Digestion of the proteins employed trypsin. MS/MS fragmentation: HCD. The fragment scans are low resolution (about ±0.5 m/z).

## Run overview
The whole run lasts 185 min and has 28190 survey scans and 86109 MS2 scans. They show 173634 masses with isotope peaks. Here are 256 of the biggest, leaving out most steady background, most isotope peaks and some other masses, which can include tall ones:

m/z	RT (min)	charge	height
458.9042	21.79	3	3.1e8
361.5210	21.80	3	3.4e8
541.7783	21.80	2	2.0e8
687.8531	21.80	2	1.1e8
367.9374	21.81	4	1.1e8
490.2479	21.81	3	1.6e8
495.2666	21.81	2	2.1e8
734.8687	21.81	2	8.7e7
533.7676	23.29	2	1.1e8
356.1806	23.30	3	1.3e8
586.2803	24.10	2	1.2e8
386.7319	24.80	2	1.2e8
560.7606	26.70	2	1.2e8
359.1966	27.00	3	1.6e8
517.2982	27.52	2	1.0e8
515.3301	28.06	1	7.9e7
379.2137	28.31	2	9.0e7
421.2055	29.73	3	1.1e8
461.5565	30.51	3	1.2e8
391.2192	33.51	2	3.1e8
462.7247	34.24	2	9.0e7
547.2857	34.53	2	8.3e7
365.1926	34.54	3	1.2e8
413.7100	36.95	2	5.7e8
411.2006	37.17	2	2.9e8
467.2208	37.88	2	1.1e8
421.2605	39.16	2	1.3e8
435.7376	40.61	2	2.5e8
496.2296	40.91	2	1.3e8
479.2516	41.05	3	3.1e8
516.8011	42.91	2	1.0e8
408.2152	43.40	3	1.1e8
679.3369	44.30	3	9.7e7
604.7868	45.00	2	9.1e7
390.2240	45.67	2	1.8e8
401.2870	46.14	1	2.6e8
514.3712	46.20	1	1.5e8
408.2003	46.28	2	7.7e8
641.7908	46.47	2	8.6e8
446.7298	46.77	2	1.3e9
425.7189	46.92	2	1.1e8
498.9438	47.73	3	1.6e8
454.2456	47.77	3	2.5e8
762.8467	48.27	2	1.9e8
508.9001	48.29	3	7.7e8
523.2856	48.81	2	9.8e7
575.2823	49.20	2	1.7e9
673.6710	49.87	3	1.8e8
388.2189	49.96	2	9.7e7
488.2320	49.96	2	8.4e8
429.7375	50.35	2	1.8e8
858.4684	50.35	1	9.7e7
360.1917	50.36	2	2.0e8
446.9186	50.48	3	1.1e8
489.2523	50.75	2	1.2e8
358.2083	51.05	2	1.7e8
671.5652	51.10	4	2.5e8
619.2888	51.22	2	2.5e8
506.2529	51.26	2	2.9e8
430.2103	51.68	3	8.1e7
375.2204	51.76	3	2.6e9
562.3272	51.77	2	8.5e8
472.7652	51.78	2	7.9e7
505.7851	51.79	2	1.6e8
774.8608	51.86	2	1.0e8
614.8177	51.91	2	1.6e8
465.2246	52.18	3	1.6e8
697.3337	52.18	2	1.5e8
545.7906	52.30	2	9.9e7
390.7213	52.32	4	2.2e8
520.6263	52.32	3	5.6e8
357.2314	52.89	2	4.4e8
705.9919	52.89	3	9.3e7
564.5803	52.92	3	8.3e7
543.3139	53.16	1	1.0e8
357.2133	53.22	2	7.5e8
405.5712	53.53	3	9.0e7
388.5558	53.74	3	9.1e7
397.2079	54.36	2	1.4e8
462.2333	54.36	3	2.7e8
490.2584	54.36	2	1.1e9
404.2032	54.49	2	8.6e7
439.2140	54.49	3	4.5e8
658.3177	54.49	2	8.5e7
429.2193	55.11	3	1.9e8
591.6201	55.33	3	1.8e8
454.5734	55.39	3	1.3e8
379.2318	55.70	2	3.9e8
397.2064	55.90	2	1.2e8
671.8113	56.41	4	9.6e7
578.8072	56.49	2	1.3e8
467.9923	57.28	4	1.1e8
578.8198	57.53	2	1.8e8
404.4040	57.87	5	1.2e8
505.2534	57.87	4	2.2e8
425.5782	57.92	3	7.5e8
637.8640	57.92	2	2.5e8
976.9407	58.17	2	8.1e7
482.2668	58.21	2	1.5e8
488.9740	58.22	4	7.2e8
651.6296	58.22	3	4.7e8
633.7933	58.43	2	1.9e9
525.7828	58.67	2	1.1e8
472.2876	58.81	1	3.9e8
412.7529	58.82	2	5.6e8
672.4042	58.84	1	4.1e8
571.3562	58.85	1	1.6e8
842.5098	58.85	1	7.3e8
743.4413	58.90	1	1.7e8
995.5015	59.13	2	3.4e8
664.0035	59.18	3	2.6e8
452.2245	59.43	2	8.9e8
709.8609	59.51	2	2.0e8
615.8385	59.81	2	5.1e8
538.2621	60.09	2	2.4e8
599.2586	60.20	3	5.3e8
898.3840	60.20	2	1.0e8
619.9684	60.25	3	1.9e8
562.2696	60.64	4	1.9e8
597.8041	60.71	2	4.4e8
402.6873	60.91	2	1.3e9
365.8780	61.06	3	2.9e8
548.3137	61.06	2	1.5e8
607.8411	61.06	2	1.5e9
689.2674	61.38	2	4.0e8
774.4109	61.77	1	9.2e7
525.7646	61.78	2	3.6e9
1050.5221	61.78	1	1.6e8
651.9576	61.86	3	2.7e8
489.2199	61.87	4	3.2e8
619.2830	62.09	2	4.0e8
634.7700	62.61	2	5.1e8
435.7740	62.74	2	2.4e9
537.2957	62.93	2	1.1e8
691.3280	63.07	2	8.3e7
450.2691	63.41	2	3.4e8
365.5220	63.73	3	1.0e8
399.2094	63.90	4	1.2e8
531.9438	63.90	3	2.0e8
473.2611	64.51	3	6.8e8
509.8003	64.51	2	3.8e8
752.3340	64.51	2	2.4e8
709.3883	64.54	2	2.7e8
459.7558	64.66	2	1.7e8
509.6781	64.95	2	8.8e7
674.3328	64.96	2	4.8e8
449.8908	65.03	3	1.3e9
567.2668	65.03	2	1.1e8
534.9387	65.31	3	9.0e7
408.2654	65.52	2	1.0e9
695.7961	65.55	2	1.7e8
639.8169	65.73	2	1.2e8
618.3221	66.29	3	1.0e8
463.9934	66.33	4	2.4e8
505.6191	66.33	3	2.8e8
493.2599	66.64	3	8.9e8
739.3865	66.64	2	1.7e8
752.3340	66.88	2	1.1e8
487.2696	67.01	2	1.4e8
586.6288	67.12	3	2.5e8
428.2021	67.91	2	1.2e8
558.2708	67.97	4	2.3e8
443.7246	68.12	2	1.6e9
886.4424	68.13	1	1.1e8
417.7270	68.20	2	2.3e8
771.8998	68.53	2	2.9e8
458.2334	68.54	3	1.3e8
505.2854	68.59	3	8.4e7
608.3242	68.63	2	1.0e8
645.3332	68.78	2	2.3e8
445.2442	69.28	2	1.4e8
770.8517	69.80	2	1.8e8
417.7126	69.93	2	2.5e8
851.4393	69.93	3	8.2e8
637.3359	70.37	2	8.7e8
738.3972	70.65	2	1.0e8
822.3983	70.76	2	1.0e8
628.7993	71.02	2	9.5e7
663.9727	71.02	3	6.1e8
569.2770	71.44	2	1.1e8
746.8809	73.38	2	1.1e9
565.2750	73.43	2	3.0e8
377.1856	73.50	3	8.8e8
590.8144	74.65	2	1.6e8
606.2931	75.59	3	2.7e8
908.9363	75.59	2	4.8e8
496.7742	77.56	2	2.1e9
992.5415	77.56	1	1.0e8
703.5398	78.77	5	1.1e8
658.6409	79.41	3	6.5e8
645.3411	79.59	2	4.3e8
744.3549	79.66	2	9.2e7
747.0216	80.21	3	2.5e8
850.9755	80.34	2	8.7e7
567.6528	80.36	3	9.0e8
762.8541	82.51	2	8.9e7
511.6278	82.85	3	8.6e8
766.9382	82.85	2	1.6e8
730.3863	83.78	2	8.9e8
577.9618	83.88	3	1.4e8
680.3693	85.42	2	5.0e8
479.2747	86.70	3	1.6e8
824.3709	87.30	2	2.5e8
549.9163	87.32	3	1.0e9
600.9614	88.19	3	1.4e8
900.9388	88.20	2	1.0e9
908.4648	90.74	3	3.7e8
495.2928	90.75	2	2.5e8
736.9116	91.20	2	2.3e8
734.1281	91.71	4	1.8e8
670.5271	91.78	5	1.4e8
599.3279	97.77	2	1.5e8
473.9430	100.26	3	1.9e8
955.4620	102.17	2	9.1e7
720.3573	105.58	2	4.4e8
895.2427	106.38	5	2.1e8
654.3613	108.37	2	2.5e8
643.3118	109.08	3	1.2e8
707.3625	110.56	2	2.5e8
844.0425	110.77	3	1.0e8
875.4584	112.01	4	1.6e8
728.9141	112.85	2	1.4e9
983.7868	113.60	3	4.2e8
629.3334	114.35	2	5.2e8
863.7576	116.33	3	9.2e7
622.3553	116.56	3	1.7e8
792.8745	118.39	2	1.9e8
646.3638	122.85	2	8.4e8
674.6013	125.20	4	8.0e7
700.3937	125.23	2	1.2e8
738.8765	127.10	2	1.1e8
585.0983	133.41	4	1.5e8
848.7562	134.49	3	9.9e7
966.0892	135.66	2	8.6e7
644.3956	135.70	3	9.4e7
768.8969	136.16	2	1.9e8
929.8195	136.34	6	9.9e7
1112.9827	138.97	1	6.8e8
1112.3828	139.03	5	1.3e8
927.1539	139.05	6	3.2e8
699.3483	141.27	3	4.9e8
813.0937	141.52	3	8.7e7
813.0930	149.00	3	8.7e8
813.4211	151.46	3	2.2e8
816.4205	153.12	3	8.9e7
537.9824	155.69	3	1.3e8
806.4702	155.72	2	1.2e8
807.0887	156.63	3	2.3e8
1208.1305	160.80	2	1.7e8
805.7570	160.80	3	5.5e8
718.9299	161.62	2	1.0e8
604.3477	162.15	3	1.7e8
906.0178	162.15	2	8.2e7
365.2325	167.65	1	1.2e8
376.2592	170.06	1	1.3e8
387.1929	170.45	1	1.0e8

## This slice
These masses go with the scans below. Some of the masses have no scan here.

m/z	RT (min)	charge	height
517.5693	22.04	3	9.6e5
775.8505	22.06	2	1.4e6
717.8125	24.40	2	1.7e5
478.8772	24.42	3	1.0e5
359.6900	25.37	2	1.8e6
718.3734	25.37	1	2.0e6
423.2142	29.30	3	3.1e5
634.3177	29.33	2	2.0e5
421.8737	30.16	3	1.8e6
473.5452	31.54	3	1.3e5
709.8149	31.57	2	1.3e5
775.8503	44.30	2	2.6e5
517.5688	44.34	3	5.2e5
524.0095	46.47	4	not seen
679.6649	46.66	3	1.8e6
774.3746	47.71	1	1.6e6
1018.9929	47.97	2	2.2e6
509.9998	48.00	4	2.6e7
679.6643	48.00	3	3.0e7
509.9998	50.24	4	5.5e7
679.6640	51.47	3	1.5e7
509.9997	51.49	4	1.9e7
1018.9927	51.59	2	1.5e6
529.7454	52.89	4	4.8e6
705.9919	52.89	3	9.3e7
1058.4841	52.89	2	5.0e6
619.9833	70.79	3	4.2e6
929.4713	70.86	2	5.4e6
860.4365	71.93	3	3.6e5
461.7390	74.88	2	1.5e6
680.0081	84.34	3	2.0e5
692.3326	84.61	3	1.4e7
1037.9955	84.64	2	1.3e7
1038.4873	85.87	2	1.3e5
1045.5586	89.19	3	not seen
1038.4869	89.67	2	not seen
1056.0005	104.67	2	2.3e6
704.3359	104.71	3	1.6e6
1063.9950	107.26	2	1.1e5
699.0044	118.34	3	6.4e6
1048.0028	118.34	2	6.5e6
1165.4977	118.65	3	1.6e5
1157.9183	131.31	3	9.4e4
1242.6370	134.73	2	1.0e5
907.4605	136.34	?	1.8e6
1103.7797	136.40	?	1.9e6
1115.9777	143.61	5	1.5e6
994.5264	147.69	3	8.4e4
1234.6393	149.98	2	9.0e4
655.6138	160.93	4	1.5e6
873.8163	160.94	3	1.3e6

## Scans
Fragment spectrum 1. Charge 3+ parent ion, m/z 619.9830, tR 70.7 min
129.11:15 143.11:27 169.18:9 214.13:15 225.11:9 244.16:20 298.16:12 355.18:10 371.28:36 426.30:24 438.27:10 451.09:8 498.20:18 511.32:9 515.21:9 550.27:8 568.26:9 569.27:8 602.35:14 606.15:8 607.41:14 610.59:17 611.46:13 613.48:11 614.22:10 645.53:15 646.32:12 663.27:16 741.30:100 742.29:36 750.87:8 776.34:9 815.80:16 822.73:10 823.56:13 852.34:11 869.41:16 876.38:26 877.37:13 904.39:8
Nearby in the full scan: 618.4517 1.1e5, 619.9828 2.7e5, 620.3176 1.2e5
Candidate: AAAPAEGPPGGIQPEAAEPK
How sure: fairly confident, 90%
Could also be: none in contention
Peak labels:
129.11 → y1-H2O
143.11 → b2
214.13 → b3
244.16 → y2
355.18 → y3-H2O
371.28 → y7++
498.20 → y5-NH3
511.32 → b6 or y10-H2O++
515.21 → y5
568.26 → b7
614.22 → precursor-H2O+++
663.27 → b15-H2O++
741.30 → y7
742.29 → y7 isotope
869.41 → y8
876.38 → b11
877.37 → b11 isotope

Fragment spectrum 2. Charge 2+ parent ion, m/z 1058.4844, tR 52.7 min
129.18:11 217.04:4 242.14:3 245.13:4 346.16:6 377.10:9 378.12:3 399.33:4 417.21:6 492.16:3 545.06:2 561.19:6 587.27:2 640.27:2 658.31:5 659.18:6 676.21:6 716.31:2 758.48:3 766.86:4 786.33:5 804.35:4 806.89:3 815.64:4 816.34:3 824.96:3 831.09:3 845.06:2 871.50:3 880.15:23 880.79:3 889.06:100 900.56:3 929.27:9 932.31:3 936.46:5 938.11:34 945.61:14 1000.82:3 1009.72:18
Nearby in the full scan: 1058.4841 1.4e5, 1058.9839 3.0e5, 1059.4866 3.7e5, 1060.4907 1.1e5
Candidate: KLPFTAGANGEQKDS(ph)DTEK
How sure: confident, 98%
Could also be: none in contention
Peak labels:
129.18 → y1-H2O
242.14 → b2
377.10 → y3
378.12 → y3 isotope
492.16 → y4
561.19 → y5-H3PO4
587.27 → b5
640.27 → b6-H2O
658.31 → b6
659.18 → y5
676.21 → y6-H3PO4
716.31 → y14-H3PO4++
758.48 → a8
766.86 → y15-H3PO4++
786.33 → b8
804.35 → y7-H3PO4
880.15 → y16-H2O++
889.06 → y17-H3PO4++ or y16++
900.56 → b9
932.31 → y8-H3PO4
936.46 → b18-H3PO4++
938.11 → y17++
945.61 → y18-H3PO4++
1009.72 → precursor-H3PO4++

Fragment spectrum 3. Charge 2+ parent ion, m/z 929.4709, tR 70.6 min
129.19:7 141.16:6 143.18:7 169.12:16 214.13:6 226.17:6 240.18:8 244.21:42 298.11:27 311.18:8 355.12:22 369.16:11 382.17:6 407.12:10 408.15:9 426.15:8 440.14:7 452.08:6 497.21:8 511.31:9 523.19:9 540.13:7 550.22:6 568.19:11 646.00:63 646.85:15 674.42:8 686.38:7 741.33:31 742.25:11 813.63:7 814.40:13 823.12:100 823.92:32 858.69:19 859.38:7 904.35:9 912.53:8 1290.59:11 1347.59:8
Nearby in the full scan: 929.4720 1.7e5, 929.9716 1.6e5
Same neutral mass as scan 1, in a different charge state and at about the same time. The peaks in common include that scan's b2, b3, b7, y2 and y7.
Candidate: AAAPAEGPPGGIQPEAAEPK
How sure: fairly confident, 90%
Could also be: none in contention
Peak labels:
129.19 → y1-H2O
143.18 → b2
214.13 → b3
226.17 → y2-H2O
244.21 → y2
311.18 → b4
355.12 → y3-H2O
382.17 → b5
426.15 → y4-H2O
497.21 → y5-H2O
511.31 → b6
550.22 → b7-H2O
568.19 → b7
646.00 → y13++
674.42 → y14++
741.33 → y7
742.25 → y7 isotope
823.12 → y17++
858.69 → y18++
859.38 → b11-NH3
1290.59 → y13
1347.59 → y14

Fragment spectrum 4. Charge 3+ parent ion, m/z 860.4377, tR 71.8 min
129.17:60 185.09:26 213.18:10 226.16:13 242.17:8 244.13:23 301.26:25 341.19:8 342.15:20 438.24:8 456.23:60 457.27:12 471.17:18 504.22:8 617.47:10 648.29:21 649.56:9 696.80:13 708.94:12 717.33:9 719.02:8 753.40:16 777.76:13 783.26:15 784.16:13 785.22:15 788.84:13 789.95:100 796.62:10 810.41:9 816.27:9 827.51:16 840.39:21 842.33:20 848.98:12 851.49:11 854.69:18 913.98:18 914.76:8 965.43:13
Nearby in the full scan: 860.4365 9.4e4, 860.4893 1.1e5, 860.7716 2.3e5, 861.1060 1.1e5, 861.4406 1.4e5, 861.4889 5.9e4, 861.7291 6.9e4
Candidate: VLKDPSLFSSLSASSTSSHGSSAAQK
How sure: confident, 99%
Could also be: none in contention
Peak labels:
129.17 → y1-H2O
185.09 → a2
213.18 → b2
341.19 → b3
438.24 → b4-H2O
456.23 → b4
457.27 → b4 isotope
504.22 → y5
648.29 → y7
696.80 → y15++
717.33 → b14++
753.40 → b7 or y16++
785.22 → y8
789.95 → y24+++
827.51 → y25+++
840.39 → y18++
913.98 → y19++

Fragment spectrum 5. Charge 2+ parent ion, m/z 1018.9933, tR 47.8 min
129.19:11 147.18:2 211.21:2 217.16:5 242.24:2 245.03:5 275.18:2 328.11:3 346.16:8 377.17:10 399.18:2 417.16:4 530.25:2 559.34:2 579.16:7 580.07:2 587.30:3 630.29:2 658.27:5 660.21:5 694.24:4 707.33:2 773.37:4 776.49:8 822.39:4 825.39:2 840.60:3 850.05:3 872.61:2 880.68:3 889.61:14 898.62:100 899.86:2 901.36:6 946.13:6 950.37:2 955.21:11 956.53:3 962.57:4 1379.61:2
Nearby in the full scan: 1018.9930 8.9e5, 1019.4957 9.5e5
Relative to scan 2, the neutral mass is about 78.98 Da lighter. Recurring here: scan 2's b2, b5, b6 and y3. Shifted by that mass, divided by the ion's charge: scan 2's y17++ to 898.62.
Candidate: KLPFTAGAN(deam)GEQKDSDTEK
How sure: fairly confident, 95%
Could also be: none in contention
Peak labels:
129.19 → y1-H2O
147.18 → y1
242.24 → b2
377.17 → y3
559.34 → a5
579.16 → y5
580.07 → y5 isotope
587.30 → b5
630.29 → a6
658.27 → b6
694.24 → y6
773.37 → b15++
776.49 → y15++
822.39 → y7
850.05 → y16++
889.61 → y17-H2O++
898.62 → y17++
901.36 → b9
950.37 → y8
955.21 → y18++
1379.61 → y13

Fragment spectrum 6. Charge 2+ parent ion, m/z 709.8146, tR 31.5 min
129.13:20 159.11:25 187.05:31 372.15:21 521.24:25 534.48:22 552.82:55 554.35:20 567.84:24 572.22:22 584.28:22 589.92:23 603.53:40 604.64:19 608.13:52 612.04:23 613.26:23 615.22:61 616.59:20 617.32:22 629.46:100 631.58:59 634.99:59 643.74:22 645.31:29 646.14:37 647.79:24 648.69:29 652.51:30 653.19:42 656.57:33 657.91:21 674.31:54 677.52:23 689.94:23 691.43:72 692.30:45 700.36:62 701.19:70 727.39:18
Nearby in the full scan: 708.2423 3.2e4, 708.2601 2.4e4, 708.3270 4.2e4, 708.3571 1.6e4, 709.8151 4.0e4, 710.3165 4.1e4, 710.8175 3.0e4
Candidate: DAQGPDDAKMNEK
How sure: confident, 99%
Could also be: none in contention
Peak labels:
129.13 → y1-H2O
159.11 → a2
187.05 → b2
372.15 → b4
521.24 → y4
552.82 → y10++
584.28 → b6
652.51 → y12++
701.19 → precursor-H2O++

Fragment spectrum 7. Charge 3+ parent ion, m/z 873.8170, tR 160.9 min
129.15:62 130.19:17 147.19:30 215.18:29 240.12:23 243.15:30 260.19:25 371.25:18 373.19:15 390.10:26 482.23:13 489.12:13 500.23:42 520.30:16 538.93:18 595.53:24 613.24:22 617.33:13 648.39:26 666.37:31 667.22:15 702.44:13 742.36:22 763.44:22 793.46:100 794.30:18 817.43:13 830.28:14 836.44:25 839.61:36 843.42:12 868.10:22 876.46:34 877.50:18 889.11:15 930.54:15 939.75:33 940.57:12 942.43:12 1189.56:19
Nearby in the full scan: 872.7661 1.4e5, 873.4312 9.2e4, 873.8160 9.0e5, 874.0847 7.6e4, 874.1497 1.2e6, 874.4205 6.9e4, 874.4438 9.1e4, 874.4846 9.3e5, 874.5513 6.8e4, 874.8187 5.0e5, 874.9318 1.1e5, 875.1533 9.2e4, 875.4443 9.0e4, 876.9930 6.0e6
Candidate: IEKELETVC(cam)NDVLSLLDKFLIK
How sure: confident, 99%
Could also be: none in contention
Peak labels:
129.15 → y1-H2O
147.19 → y1
215.18 → a2
243.15 → b2
260.19 → y2
371.25 → b3
373.19 → y3
482.23 → b4-H2O
500.23 → b4
520.30 → y4
538.93 → y9++
595.53 → y10++
613.24 → b5
648.39 → y5
666.37 → b11++
702.44 → y12++
742.36 → b6
763.44 → y6
793.46 → y20+++
836.44 → y21+++
839.61 → y14++
843.42 → b7
868.10 → precursor-H2O+++
876.46 → y7
877.50 → y7 isotope
889.11 → y15++
930.54 → y16-H2O++
939.75 → y16++
942.43 → b8
1189.56 → y10 or y20++

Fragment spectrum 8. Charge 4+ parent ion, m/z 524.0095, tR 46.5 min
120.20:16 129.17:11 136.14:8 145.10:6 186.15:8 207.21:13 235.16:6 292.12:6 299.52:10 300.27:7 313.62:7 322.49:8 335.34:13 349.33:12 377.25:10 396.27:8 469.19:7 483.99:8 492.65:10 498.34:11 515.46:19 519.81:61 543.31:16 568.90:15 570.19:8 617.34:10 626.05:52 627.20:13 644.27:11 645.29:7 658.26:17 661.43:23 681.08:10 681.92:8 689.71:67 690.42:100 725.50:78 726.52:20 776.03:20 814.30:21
Candidate: K(cam)LPFTAGANGEQKDSDTEK
How sure: tentative, 50%
Could also be: (cam)-KLPFTAGANGEQKDSDTEK [doubtful, 35%]
The fragments leave the site open.
Peak labels under the best match:
120.20 → imm(F)
129.17 → y1-H2O
377.25 → y3
396.27 → b3
483.99 → y14+++
515.46 → a4
519.81 → precursor-H2O++++
543.31 → b4
568.90 → y10++
626.05 → y11++
661.43 → y12++
681.08 → y13-H2O++
689.71 → y13++
725.50 → y14++
776.03 → y15++

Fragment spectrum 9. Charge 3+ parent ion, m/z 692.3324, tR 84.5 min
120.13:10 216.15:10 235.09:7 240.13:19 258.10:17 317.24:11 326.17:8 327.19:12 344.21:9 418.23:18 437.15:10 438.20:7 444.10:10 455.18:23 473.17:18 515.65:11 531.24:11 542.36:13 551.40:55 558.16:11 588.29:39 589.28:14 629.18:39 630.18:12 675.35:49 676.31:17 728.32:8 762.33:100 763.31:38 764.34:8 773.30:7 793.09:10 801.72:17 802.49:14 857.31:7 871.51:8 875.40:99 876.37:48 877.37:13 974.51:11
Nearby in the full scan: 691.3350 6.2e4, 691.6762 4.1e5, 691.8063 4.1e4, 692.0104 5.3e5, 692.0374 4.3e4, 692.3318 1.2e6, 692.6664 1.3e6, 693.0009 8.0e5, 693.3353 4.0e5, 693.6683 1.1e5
Candidate: EQSQPC(cam)ADNAVLSSGLTAAR
How sure: confident, 99%
Could also be: none in contention
Peak labels:
240.13 → b2-H2O
258.10 → b2
317.24 → y3
327.19 → b3-H2O
418.23 → y4
455.18 → b4-H2O
473.17 → b4
531.24 → y5
542.36 → b10-H2O++
551.40 → b10++
588.29 → y6
589.28 → y6 isotope
675.35 → y7
676.31 → y7 isotope
762.33 → y8
763.31 → y8 isotope
793.09 → y16-H2O++
801.72 → y16++
875.40 → y9
876.37 → y9 isotope
974.51 → y10

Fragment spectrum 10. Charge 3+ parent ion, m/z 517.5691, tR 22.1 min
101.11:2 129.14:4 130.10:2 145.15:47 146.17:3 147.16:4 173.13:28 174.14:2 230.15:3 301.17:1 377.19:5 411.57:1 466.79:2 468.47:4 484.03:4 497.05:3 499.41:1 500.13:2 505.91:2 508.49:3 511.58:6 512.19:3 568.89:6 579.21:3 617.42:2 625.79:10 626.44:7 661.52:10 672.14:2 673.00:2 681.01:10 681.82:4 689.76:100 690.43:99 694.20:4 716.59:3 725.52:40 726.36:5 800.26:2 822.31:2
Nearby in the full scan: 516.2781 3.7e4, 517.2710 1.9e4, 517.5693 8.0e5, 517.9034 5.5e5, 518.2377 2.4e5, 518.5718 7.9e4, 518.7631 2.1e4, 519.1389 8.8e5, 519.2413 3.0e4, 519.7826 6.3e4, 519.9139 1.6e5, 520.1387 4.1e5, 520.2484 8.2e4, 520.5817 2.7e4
Against scan 5, this peptide measures about 486.29 Da lighter. The peaks in common include that scan's y1, y3 and y6.
Candidate: TAGANGEQKDSDTEK
How sure: confident, 99%
Could also be: none in contention
Peak labels:
129.14 → y1-H2O
145.15 → a2
147.16 → y1
173.13 → b2
230.15 → b3
301.17 → b4
377.19 → y3
511.58 → precursor-H2O+++
568.89 → y10++
625.79 → y11++
661.52 → y12++
681.01 → y13-H2O++
689.76 → y13++
694.20 → y6
725.52 → y14++

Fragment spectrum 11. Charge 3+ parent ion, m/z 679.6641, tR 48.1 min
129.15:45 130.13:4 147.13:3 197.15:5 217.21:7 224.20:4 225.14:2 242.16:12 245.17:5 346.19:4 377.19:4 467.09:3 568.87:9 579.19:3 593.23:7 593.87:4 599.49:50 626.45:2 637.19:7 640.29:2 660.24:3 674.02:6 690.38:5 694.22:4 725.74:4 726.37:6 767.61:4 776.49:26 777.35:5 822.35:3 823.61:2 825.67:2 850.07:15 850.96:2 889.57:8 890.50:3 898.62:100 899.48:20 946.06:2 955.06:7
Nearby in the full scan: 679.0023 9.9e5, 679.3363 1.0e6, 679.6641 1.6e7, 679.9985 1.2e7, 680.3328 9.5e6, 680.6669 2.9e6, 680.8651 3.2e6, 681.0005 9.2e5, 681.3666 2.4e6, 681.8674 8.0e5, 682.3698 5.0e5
The same neutral mass as scan 5, at another charge and at about the same time. The peaks in common include that scan's y3, y5, y6, y7, y15++, y16++, y17++ and y18++.
Candidate: KLPFTAGAN(deam)GEQKDSDTEK
How sure: fairly confident, 90%
Could also be: KLPFTAGANGEQ(deam)KDSDTEK [doubtful, 5%]
The fragments leave the site open.
Peak labels under the best match:
129.15 → y1-H2O
147.13 → y1
224.20 → b2-H2O
242.16 → b2
377.19 → y3
568.87 → y10++
579.19 → y5
599.49 → y17+++ or b12-H2O++
640.29 → b6-H2O
690.38 → y13++
694.22 → y6
725.74 → y14++
776.49 → y15++
822.35 → y7
850.07 → y16++
889.57 → y17-H2O++
898.62 → y17++
955.06 → y18++

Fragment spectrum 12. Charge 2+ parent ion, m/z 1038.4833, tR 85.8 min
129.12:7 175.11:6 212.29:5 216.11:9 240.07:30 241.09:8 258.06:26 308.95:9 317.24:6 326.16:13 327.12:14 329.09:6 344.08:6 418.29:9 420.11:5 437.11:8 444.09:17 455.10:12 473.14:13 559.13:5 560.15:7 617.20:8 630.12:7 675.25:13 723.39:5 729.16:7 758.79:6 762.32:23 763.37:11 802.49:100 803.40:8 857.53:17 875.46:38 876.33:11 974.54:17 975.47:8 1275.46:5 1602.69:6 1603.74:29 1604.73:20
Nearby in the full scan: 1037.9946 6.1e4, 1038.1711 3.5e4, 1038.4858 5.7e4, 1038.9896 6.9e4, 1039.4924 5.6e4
Relative to scan 9, this peptide measures about 0.98 Da heavier. Shared peaks include that scan's b2, b4, y3, y4, y7, y8, y9 and y10.
Candidate: EQSQPC(cam)ADN(deam)AVLSSGLTAAR
How sure: fairly confident, 90%
Could also be: none in contention
Peak labels:
175.11 → y1
240.07 → b2-H2O
258.06 → b2
317.24 → y3
327.12 → b3-H2O
418.29 → y4
455.10 → b4-H2O
473.14 → b4
675.25 → y7
762.32 → y8
763.37 → y8 isotope
802.49 → y16++
857.53 → y9-H2O or y17-H2O++
875.46 → y9
876.33 → y9 isotope
974.54 → y10
975.47 → y10 isotope
1603.74 → y16
1604.73 → y16 isotope

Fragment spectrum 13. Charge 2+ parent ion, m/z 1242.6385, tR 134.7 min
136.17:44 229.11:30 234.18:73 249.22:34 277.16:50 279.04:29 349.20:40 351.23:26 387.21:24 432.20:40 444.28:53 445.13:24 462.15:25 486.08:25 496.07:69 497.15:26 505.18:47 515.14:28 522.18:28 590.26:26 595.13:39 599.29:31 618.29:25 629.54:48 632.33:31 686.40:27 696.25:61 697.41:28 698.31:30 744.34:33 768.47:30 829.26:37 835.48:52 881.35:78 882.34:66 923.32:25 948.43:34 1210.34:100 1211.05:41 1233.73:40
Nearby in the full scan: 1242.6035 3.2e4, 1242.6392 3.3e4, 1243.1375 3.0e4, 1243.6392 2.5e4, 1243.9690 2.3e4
Candidate: YLVELGC(cam)IKPLC(cam)DLLTVM(ox)DSK selected as M+1
How sure: confident, 99%
Could also be: none in contention
Peak labels:
234.18 → y2
249.22 → a2
277.16 → b2
349.20 → y3
496.07 → y4
497.15 → y4 isotope
505.18 → b4
590.26 → a5
595.13 → y5
599.29 → y10++
618.29 → b5
696.25 → y6
697.41 → y6 isotope
768.47 → y13++
835.48 → b7
948.43 → b8

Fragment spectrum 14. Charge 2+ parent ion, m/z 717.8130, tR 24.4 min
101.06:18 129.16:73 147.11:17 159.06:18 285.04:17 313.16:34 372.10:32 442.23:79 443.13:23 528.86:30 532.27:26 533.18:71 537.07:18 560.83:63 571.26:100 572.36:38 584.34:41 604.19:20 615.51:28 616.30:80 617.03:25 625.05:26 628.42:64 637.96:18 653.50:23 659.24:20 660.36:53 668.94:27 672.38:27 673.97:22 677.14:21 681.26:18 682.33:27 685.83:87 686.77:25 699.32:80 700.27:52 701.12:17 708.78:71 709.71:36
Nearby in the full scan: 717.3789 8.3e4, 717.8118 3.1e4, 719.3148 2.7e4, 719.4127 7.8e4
Against scan 6, this peptide measures about 16.00 Da heavier. Shared peaks include scan 6's b4 and b6. Moved by the same mass, divided by the ion's charge: that scan's y4 to 537.07, y10++ to 560.83, y12++ to 660.36.
Candidate: DAQGPDDAKM(ox)NEK
How sure: confident, 99%
Could also be: none in contention
Peak labels:
129.16 → y1-H2O
147.11 → y1
159.06 → a2
372.10 → b4
532.27 → y9++
537.07 → y4
560.83 → y10++
584.34 → b6
625.05 → y11++
660.36 → y12++
681.26 → b7-H2O
682.33 → b7-NH3
699.32 → b7
708.78 → precursor-H2O++

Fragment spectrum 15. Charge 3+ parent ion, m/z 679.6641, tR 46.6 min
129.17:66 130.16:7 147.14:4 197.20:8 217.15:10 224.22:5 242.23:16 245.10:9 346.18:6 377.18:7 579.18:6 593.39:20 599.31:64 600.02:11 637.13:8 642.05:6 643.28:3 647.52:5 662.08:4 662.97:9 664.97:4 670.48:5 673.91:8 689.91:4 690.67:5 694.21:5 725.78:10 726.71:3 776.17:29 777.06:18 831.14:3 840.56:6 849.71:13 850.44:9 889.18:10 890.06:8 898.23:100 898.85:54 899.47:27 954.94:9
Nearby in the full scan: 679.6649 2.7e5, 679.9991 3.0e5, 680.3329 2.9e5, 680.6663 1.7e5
Same precursor as scan 11, but 2 min earlier. Shared peaks include that scan's y3, y5, y6, y14++, y15++, y16++, y17++ and y18++.
Candidate: KLPFTAGAN(deam)GEQKDSDTEK
How sure: leaning, 75%
Could also be: KLPFTAGANGEQ(deam)KDSDTEK [doubtful, 20%]
The fragments leave the site open.
Peak labels under the best match:
129.17 → y1-H2O
147.14 → y1
224.22 → b2-H2O
242.23 → b2
377.18 → y3
579.18 → y5
593.39 → y17-H2O+++
599.31 → y17+++ or b12-H2O++
637.13 → y18+++
662.08 → y12++
673.91 → precursor-H2O+++
694.21 → y6
725.78 → y14++
776.17 → y15++
831.14 → b16++
849.71 → y16++
898.23 → y17++
954.94 → y18++

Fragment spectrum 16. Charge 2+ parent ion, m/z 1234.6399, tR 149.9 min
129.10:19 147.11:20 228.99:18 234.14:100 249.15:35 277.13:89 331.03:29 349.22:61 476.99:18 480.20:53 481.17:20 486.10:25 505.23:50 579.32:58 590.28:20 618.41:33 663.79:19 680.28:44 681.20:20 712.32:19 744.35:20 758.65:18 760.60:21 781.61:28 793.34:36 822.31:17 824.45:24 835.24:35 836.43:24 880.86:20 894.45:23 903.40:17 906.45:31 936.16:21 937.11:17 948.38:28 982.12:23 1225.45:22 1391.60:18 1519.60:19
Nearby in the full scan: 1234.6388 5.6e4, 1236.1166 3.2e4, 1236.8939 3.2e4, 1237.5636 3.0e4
Candidate: YLVELGC(cam)IKPLC(cam)DLLTVMDSK selected as M+1
How sure: confident, 99%
Could also be: none in contention
Peak labels:
129.10 → y1-H2O
147.11 → y1
234.14 → y2
249.15 → a2
277.13 → b2
349.22 → y3
480.20 → y4
481.17 → y4 isotope
505.23 → b4
579.32 → y5
590.28 → a5
618.41 → b5
680.28 → y6
681.20 → y6 isotope
760.60 → y13++
781.61 → b13++
793.34 → y7
835.24 → b7
836.43 → b7 isotope
894.45 → b15++
906.45 → y8
948.38 → b8
982.12 → y17++
1391.60 → y12

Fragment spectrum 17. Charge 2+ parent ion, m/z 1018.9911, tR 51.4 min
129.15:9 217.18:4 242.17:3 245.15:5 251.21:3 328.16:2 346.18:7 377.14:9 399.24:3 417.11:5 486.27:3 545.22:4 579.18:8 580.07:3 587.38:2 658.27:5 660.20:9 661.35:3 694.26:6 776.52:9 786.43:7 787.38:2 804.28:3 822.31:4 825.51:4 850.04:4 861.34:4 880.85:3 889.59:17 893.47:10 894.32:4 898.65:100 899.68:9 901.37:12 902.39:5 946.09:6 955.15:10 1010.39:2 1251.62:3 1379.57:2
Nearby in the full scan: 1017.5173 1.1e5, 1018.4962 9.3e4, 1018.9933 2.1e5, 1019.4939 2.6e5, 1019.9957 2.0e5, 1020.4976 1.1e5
Same neutral mass as scan 11, at another charge, but 3 min later. Shared peaks include that scan's y3, y5, y6, y7, y15++, y16++, y17++ and y18++.
Candidate: KLPFTAGAN(deam)GEQKDSDTEK
How sure: fairly confident, 90%
Could also be: none in contention
Peak labels:
129.15 → y1-H2O
242.17 → b2
377.14 → y3
486.27 → b4
579.18 → y5
580.07 → y5 isotope
587.38 → b5
658.27 → b6
694.26 → y6
776.52 → y15++
786.43 → b8
787.38 → b8 isotope
804.28 → y7-H2O
822.31 → y7
850.04 → y16++
889.59 → y17-H2O++
898.65 → y17++
901.37 → b9
902.39 → b9 isotope
955.15 → y18++
1379.57 → y13

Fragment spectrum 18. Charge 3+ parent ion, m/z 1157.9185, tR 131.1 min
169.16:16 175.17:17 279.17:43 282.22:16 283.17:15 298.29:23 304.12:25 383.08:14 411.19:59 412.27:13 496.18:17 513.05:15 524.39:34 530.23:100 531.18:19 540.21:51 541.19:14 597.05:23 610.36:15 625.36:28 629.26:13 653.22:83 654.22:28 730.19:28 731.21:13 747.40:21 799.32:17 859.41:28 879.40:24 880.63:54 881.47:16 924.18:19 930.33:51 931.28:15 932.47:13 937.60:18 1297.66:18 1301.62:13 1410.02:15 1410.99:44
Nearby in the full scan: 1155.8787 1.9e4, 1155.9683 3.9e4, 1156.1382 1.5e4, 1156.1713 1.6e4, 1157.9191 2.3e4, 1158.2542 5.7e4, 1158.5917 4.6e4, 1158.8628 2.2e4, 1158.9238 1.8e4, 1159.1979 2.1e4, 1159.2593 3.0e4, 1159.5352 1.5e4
Candidate: LPAELEPEPSGEPK(cam)LDVALEAAVEAETVPEER
How sure: doubtful, 30%
Could also be: none in contention
Peak labels:
175.17 → y1
282.22 → b3
304.12 → y2
411.19 → b4
412.27 → b4 isotope
524.39 → b5
530.23 → y4
531.18 → y4 isotope
625.36 → a6 or b12++
629.26 → y5
653.22 → b6
654.22 → b6 isotope
730.19 → y6
731.21 → y6 isotope
859.41 → y7
879.40 → b8
880.63 → b16++
930.33 → y8
931.28 → y8 isotope
1410.02 → y26++

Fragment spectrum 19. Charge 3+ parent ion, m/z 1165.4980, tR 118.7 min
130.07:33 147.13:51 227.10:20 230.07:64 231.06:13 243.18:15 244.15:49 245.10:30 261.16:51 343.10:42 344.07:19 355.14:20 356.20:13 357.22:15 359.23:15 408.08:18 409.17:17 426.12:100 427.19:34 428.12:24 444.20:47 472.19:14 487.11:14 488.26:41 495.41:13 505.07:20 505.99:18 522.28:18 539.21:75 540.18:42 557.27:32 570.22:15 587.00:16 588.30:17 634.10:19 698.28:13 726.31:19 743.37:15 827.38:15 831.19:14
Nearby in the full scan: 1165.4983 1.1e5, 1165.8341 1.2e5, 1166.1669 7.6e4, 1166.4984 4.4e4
Candidate: DTNQEDGVIISEHGEDEMDM(ox)ESEKEEEKPK selected as M+1
How sure: doubtful, 25%
Could also be: DTNQEDGVIISEHGEDEM(ox)DMESEKEEEKPK selected as M+1 [doubtful, 15%]
The fragments leave the site open.
Peak labels under the best match:
147.13 → y1
227.10 → y2-NH3
244.15 → y2
444.20 → y7++
570.22 → b5-H2O
588.30 → b5

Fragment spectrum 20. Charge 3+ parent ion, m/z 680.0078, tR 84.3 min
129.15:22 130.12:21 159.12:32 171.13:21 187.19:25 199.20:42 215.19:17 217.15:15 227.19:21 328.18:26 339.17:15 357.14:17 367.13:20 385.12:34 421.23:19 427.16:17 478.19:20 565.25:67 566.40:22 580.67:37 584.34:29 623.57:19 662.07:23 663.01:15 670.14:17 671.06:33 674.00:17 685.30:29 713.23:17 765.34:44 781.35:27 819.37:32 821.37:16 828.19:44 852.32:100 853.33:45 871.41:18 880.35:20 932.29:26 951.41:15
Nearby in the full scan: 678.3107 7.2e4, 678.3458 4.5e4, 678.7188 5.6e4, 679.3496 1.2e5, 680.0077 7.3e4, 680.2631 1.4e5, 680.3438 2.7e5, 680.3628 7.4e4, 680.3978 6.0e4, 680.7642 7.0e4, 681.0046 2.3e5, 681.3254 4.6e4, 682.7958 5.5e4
Candidate: KTISSPAWSEVSSLSDSTR
How sure: confident, 99%
Could also be: none in contention
Peak labels:
159.12 → imm(W)
478.19 → y4
565.25 → y5
566.40 → y5 isotope
584.34 → y11++
674.00 → precursor-H2O+++
685.30 → b7
713.23 → y13++
765.34 → y7
781.35 → b15++
852.32 → y8
853.33 → y8 isotope
871.41 → b8
932.29 → b18++
951.41 → y9

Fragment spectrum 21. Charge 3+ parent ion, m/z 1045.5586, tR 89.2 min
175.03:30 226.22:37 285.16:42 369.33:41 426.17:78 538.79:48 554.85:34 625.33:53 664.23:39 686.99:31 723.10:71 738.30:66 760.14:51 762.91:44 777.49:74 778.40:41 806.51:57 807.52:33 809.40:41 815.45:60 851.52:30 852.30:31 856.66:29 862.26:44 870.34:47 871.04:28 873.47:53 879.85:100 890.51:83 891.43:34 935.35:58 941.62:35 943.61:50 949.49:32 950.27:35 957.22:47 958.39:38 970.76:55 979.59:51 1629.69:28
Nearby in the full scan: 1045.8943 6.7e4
Candidate: QRHELLLGAGSGPGAGQQQATPGALLQAGPPR selected as M+1
How sure: fairly confident, 90%
Could also be: none in contention
Peak labels:
175.03 → y1
285.16 → b2
369.33 → y3
426.17 → y4
538.79 → y11++ or b10++
625.33 → y6
664.23 → b5
686.99 → b21+++
723.10 → b15++
738.30 → y7
777.49 → b6
778.40 → b6 isotope
815.45 → b17++
851.52 → y8
879.85 → b18++ or b27+++
890.51 → b7
891.43 → b7 isotope
943.61 → b19++
979.59 → y10
1629.69 → b17

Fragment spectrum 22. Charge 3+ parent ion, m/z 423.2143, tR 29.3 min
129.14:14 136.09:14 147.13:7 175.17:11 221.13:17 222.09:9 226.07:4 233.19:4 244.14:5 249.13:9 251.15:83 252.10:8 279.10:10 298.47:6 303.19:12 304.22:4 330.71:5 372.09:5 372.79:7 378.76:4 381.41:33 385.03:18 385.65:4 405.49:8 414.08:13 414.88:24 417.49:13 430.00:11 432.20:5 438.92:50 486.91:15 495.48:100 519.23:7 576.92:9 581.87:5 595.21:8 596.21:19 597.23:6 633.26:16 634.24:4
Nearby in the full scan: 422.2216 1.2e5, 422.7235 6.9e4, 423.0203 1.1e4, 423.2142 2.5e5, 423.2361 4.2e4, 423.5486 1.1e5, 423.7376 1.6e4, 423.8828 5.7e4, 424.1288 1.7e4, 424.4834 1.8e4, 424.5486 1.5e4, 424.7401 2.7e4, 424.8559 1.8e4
Candidate: DYLDKNSEKR
How sure: confident, 99%
Could also be: none in contention
Peak labels:
136.09 → imm(Y)
175.17 → y1
251.15 → a2
279.10 → b2
303.19 → y2
381.41 → y6++
385.03 → y9+++
417.49 → precursor-H2O+++
432.20 → y3
438.92 → y7++
495.48 → y8++
519.23 → y4
576.92 → y9++
633.26 → y5
634.24 → y5 isotope

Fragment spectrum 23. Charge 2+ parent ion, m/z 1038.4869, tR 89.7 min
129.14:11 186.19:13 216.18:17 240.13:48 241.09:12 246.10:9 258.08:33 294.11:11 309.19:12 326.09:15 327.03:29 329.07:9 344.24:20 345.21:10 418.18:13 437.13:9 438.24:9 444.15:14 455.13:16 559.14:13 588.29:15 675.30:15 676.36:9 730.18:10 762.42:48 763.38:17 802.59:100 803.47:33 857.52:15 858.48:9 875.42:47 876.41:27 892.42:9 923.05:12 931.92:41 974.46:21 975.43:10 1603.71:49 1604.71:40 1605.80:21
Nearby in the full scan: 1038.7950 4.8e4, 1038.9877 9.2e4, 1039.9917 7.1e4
The same precursor as scan 12, but 4 min later. Recurring here: scan 12's b2, y4, y7, y8, y9, y10, y16 and y16++.
Candidate: EQSQPC(cam)ADN(deam)AVLSSGLTAAR
How sure: fairly confident, 95%
Could also be: none in contention
Peak labels:
240.13 → b2-H2O
246.10 → y2
258.08 → b2
327.03 → b3-H2O
418.18 → y4
455.13 → b4-H2O
588.29 → y6
675.30 → y7
730.18 → b6
762.42 → y8
763.38 → y8 isotope
802.59 → y16++
857.52 → y9-H2O or y17-H2O++
875.42 → y9
876.41 → y9 isotope
974.46 → y10
975.43 → y10 isotope
1603.71 → y16
1604.71 → y16 isotope

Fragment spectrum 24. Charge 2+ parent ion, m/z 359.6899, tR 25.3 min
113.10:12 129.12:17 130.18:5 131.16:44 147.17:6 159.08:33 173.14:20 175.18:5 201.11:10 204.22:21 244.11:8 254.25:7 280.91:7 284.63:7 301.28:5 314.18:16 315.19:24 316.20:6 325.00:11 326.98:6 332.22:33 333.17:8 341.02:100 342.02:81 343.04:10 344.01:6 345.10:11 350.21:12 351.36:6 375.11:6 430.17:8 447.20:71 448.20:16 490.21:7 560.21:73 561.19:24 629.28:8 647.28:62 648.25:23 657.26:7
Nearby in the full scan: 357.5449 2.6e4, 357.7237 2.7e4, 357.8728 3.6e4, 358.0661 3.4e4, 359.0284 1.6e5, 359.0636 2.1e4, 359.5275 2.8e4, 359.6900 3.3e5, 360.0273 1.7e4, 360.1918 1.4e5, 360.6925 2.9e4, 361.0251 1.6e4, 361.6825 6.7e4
Candidate: ASLDQGK
How sure: confident, 98%
Could also be: none in contention
Peak labels:
129.12 → y1-H2O
131.16 → a2
147.17 → y1
159.08 → b2
204.22 → y2
244.11 → a3
254.25 → b3-H2O
314.18 → y3-H2O
315.19 → y3-NH3 or y6-H2O++
332.22 → y3
430.17 → y4-NH3
447.20 → y4
448.20 → y4 isotope
560.21 → y5
561.19 → y5 isotope
629.28 → y6-H2O
647.28 → y6
648.25 → y6 isotope

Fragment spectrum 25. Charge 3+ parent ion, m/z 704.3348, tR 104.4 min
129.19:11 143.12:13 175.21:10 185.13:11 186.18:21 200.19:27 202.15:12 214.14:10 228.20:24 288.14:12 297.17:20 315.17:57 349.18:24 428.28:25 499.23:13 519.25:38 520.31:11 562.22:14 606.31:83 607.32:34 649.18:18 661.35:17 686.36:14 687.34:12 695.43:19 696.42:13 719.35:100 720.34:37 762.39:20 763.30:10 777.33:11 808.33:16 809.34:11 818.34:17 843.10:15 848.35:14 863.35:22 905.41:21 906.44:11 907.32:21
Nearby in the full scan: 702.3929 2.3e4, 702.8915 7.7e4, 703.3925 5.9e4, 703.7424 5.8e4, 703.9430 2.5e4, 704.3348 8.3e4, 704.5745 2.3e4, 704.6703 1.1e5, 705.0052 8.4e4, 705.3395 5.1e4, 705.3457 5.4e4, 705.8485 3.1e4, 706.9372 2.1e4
Candidate: NSLLAGGDDDTM(ox)SVISGISSR
How sure: confident, 99%
Could also be: none in contention
Peak labels:
175.21 → y1 or y3++
202.15 → b2
297.17 → b3-H2O
315.17 → b3
349.18 → y3
428.28 → b4
499.23 → b5
519.25 → y5
520.31 → y5 isotope
606.31 → y6
607.32 → y6 isotope
719.35 → y7
720.34 → y7 isotope
818.34 → y8
905.41 → y9
906.44 → y9 isotope

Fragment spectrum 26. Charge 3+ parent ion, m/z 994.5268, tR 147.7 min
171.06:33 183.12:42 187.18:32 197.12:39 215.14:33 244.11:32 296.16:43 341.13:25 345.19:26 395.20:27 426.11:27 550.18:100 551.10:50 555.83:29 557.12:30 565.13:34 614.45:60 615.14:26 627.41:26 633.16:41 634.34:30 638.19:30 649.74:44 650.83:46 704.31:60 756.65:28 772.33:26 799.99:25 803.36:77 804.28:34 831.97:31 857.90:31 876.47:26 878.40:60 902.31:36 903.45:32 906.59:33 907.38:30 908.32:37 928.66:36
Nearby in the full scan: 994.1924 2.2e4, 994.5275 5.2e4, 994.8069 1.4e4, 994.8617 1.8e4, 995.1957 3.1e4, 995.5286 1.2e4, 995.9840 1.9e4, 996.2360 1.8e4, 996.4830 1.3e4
Candidate: unknown

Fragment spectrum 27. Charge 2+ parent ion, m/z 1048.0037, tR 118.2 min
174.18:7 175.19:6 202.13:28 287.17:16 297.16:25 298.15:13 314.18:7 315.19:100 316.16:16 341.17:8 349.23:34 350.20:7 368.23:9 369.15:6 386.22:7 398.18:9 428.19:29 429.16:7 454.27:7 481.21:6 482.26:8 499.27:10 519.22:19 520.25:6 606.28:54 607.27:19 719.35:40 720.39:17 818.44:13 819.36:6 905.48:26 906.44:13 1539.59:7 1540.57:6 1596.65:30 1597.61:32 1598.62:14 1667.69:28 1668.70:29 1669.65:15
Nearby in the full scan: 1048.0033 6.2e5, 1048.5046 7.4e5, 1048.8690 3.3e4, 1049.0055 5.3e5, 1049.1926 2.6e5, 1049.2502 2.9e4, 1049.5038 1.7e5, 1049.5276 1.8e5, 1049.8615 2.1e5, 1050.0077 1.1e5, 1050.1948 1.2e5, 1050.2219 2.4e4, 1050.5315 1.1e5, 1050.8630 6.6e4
Against scan 25, the neutral mass is about 15.99 Da lighter. The peaks in common include scan 25's b4, b5, y3, y5, y6, y7, y8 and y9.
Candidate: NSLLAGGDDDTMSVISGISSR
How sure: confident, 99%
Could also be: none in contention
Peak labels:
174.18 → a2
202.13 → b2
287.17 → a3
297.16 → b3-H2O
315.19 → b3
349.23 → y3
350.20 → y3 isotope
428.19 → b4
429.16 → b4 isotope
481.21 → b5-H2O
482.26 → b5-NH3
499.27 → b5
519.22 → y5
520.25 → y5 isotope
606.28 → y6
607.27 → y6 isotope
719.35 → y7
720.39 → y7 isotope
818.44 → y8
819.36 → y8 isotope
905.48 → y9
906.44 → y9 isotope
1539.59 → y15
1540.57 → y15 isotope
1596.65 → y16
1597.61 → y16 isotope
1667.69 → y17
1668.70 → y17 isotope

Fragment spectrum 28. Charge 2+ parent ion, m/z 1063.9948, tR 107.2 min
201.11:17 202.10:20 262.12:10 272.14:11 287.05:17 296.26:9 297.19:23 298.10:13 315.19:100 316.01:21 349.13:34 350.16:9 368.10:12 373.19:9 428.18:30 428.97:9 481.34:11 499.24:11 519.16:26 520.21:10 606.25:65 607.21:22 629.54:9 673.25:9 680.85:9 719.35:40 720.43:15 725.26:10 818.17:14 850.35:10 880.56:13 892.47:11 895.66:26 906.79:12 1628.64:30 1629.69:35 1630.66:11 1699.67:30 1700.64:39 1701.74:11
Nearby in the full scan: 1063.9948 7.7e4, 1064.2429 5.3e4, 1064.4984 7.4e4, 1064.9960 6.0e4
Relative to scan 27, the neutral mass is about 31.98 Da heavier. Shared peaks include scan 27's b2, b3, b4, b5, y3, y5, y6 and y7. Moved by the same mass: that scan's y16 to 1628.64, y17 to 1699.67.
Candidate: NSLLAGGDDDTM(diox)SVISGISSR
How sure: fairly confident, 85%
Could also be: none in contention
Peak labels:
202.10 → b2
262.12 → y2
287.05 → a3
297.19 → b3-H2O
315.19 → b3
349.13 → y3
350.16 → y3 isotope
428.18 → b4
481.34 → b5-H2O
499.24 → b5
519.16 → y5
520.21 → y5 isotope
606.25 → y6
607.21 → y6 isotope
719.35 → y7
720.43 → y7 isotope
850.35 → y17++
906.79 → y18++
1628.64 → y16
1629.69 → y16 isotope
1699.67 → y17
1700.64 → y17 isotope

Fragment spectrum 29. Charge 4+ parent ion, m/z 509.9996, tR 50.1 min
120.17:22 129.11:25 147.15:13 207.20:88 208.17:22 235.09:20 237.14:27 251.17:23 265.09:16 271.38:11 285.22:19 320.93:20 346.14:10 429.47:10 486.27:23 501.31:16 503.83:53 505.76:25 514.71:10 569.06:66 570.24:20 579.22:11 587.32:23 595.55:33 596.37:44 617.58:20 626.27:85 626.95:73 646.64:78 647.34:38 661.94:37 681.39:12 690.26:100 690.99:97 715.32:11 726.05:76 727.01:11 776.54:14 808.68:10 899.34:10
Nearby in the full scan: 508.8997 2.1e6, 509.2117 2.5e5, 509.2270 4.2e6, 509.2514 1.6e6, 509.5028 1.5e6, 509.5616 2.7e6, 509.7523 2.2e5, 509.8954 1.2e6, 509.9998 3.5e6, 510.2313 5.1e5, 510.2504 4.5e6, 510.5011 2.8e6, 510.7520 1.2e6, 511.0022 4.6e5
Same neutral mass as scan 11, in a different charge state, but 2 min later. Recurring here: that scan's y1, y5, y10++, y13++, y14++ and y15++.
Candidate: KLPFTAGAN(deam)GEQKDSDTEK
How sure: leaning, 75%
Could also be: KLPFTAGANGEQ(deam)KDSDTEK [doubtful, 10%]
The fragments leave the site open.
Peak labels under the best match:
120.17 → imm(F)
129.11 → y1-H2O
147.15 → y1
486.27 → b4
505.76 → precursor-H2O++++
569.06 → y10++
579.22 → y5
587.32 → b5
626.27 → y11++
661.94 → y12++
681.39 → y13-H2O++
690.26 → y13++
715.32 → b7
726.05 → y14++
776.54 → y15++

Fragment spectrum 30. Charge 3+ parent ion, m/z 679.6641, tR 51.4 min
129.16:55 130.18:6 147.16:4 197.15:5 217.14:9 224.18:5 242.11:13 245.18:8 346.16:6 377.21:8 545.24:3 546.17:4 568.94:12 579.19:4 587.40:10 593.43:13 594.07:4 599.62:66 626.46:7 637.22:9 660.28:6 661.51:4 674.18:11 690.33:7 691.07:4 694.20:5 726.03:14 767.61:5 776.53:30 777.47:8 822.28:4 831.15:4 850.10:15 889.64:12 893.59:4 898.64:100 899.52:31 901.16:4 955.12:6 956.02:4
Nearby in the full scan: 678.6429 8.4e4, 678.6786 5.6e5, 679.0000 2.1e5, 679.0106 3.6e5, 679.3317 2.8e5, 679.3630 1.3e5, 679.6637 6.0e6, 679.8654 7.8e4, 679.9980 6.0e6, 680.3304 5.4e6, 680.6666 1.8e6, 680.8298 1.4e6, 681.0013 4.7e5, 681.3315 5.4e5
The same precursor as scan 11, but 3 min later. Recurring here: scan 11's y6, y10++, y13++, y14++, y15++, y16++, y17++ and y18++.
Candidate: KLPFTAGAN(deam)GEQKDSDTEK
How sure: fairly confident, 95%
Could also be: none in contention
Peak labels:
129.16 → y1-H2O
147.16 → y1
224.18 → b2-H2O
242.11 → b2
377.21 → y3
568.94 → y10++
579.19 → y5
587.40 → b5
593.43 → y17-H2O+++
599.62 → y17+++ or b12-H2O++
626.46 → y11++
637.22 → y18+++
690.33 → y13++
694.20 → y6
726.03 → y14++
776.53 → y15++
831.15 → b16++
850.10 → y16++
889.64 → y17-H2O++
898.64 → y17++
955.12 → y18++

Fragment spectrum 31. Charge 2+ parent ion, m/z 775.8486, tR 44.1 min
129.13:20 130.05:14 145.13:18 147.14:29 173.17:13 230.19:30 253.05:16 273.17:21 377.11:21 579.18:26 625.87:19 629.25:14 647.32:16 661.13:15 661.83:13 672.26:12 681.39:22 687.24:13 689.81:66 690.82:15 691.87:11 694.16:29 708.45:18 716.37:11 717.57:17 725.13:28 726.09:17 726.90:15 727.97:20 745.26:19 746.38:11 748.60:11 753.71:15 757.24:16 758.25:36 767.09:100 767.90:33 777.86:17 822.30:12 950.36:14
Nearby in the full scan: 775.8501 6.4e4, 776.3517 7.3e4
Same neutral mass as scan 10, in a different charge state, but 22 min later. Shared peaks include scan 10's b2, b3, y1, y3, y6, y11++, y12++ and y13++.
Candidate: TAGANGEQKDSDTEK
How sure: confident, 99%
Could also be: none in contention
Peak labels:
129.13 → y1-H2O
145.13 → a2
147.14 → y1
173.17 → b2
230.19 → b3
273.17 → a4
377.11 → y3
579.18 → y5
625.87 → y11++
661.13 → y12++
689.81 → y13++
694.16 → y6
767.09 → precursor-H2O++
822.30 → y7
950.36 → y8

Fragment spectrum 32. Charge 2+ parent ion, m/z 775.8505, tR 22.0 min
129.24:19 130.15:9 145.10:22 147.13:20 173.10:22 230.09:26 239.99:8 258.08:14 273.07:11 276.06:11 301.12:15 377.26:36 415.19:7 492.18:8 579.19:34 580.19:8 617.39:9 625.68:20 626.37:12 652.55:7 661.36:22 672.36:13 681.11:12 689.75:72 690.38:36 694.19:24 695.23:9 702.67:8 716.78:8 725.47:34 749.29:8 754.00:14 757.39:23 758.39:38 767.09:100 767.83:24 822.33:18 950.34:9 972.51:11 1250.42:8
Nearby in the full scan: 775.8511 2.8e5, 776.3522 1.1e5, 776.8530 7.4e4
Same neutral mass as scan 10, at another charge and at about the same time. The peaks in common include that scan's b4, y1, y3, y6, y11++, y12++, y13++ and y14++.
Candidate: TAGANGEQKDSDTEK
How sure: confident, 99%
Could also be: none in contention
Peak labels:
145.10 → a2
147.13 → y1
173.10 → b2
230.09 → b3
258.08 → y2-H2O
273.07 → a4
276.06 → y2
301.12 → b4
377.26 → y3
415.19 → b5
492.18 → y4
579.19 → y5
580.19 → y5 isotope
625.68 → y11++
652.55 → y12-H2O++
661.36 → y12++
689.75 → y13++
694.19 → y6
695.23 → y6 isotope
702.67 → b14++
725.47 → y14++
767.09 → precursor-H2O++
767.83 → precursor-NH3++
822.33 → y7
950.34 → y8
972.51 → b10
1250.42 → y11

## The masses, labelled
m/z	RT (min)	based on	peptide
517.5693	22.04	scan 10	TAGANGEQKDSDTEK
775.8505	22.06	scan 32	TAGANGEQKDSDTEK
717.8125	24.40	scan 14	DAQGPDDAKM(ox)NEK
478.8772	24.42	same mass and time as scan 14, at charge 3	DAQGPDDAKM(ox)NEK
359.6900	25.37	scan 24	ASLDQGK
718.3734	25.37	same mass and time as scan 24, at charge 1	ASLDQGK
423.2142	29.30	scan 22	DYLDKNSEKR
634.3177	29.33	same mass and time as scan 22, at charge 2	DYLDKNSEKR
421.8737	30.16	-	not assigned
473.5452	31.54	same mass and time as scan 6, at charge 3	DAQGPDDAKMNEK
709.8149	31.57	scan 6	DAQGPDDAKMNEK
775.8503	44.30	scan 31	TAGANGEQKDSDTEK
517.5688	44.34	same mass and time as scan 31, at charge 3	TAGANGEQKDSDTEK
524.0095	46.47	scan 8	K(cam)LPFTAGANGEQKDSDTEK (site uncertain)
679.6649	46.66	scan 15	KLPFTAGAN(deam)GEQKDSDTEK (site uncertain)
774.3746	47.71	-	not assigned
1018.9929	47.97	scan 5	KLPFTAGAN(deam)GEQKDSDTEK
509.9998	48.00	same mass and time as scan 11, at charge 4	KLPFTAGAN(deam)GEQKDSDTEK (site uncertain)
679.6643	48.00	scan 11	KLPFTAGAN(deam)GEQKDSDTEK (site uncertain)
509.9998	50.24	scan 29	KLPFTAGAN(deam)GEQKDSDTEK (site uncertain)
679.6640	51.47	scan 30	KLPFTAGAN(deam)GEQKDSDTEK
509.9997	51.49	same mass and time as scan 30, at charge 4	KLPFTAGAN(deam)GEQKDSDTEK
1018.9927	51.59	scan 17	KLPFTAGAN(deam)GEQKDSDTEK
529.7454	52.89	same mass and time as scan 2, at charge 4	KLPFTAGANGEQKDS(ph)DTEK
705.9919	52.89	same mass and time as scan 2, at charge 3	KLPFTAGANGEQKDS(ph)DTEK
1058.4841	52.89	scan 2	KLPFTAGANGEQKDS(ph)DTEK
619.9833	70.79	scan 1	AAAPAEGPPGGIQPEAAEPK
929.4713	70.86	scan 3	AAAPAEGPPGGIQPEAAEPK
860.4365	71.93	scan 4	VLKDPSLFSSLSASSTSSHGSSAAQK
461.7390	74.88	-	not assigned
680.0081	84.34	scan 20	KTISSPAWSEVSSLSDSTR
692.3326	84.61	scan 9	EQSQPC(cam)ADNAVLSSGLTAAR
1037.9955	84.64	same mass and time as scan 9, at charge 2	EQSQPC(cam)ADNAVLSSGLTAAR
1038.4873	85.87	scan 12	EQSQPC(cam)ADN(deam)AVLSSGLTAAR
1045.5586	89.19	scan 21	QRHELLLGAGSGPGAGQQQATPGALLQAGPPR selected as M+1
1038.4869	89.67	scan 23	EQSQPC(cam)ADN(deam)AVLSSGLTAAR
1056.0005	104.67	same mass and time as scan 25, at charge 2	NSLLAGGDDDTM(ox)SVISGISSR
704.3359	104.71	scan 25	NSLLAGGDDDTM(ox)SVISGISSR
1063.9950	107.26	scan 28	NSLLAGGDDDTM(diox)SVISGISSR
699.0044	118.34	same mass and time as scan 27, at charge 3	NSLLAGGDDDTMSVISGISSR
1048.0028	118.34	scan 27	NSLLAGGDDDTMSVISGISSR
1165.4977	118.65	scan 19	DTNQEDGVIISEHGEDEMDM(ox)ESEKEEEKPK selected as M+1 (only a guess)
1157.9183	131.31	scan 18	LPAELEPEPSGEPK(cam)LDVALEAAVEAETVPEER (only a guess)
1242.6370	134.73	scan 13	YLVELGC(cam)IKPLC(cam)DLLTVM(ox)DSK selected as M+1
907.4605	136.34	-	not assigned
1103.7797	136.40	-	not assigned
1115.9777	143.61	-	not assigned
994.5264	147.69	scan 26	not assigned
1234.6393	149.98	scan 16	YLVELGC(cam)IKPLC(cam)DLLTVMDSK selected as M+1
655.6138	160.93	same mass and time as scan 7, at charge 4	IEKELETVC(cam)NDVLSLLDKFLIK
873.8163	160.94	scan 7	IEKELETVC(cam)NDVLSLLDKFLIK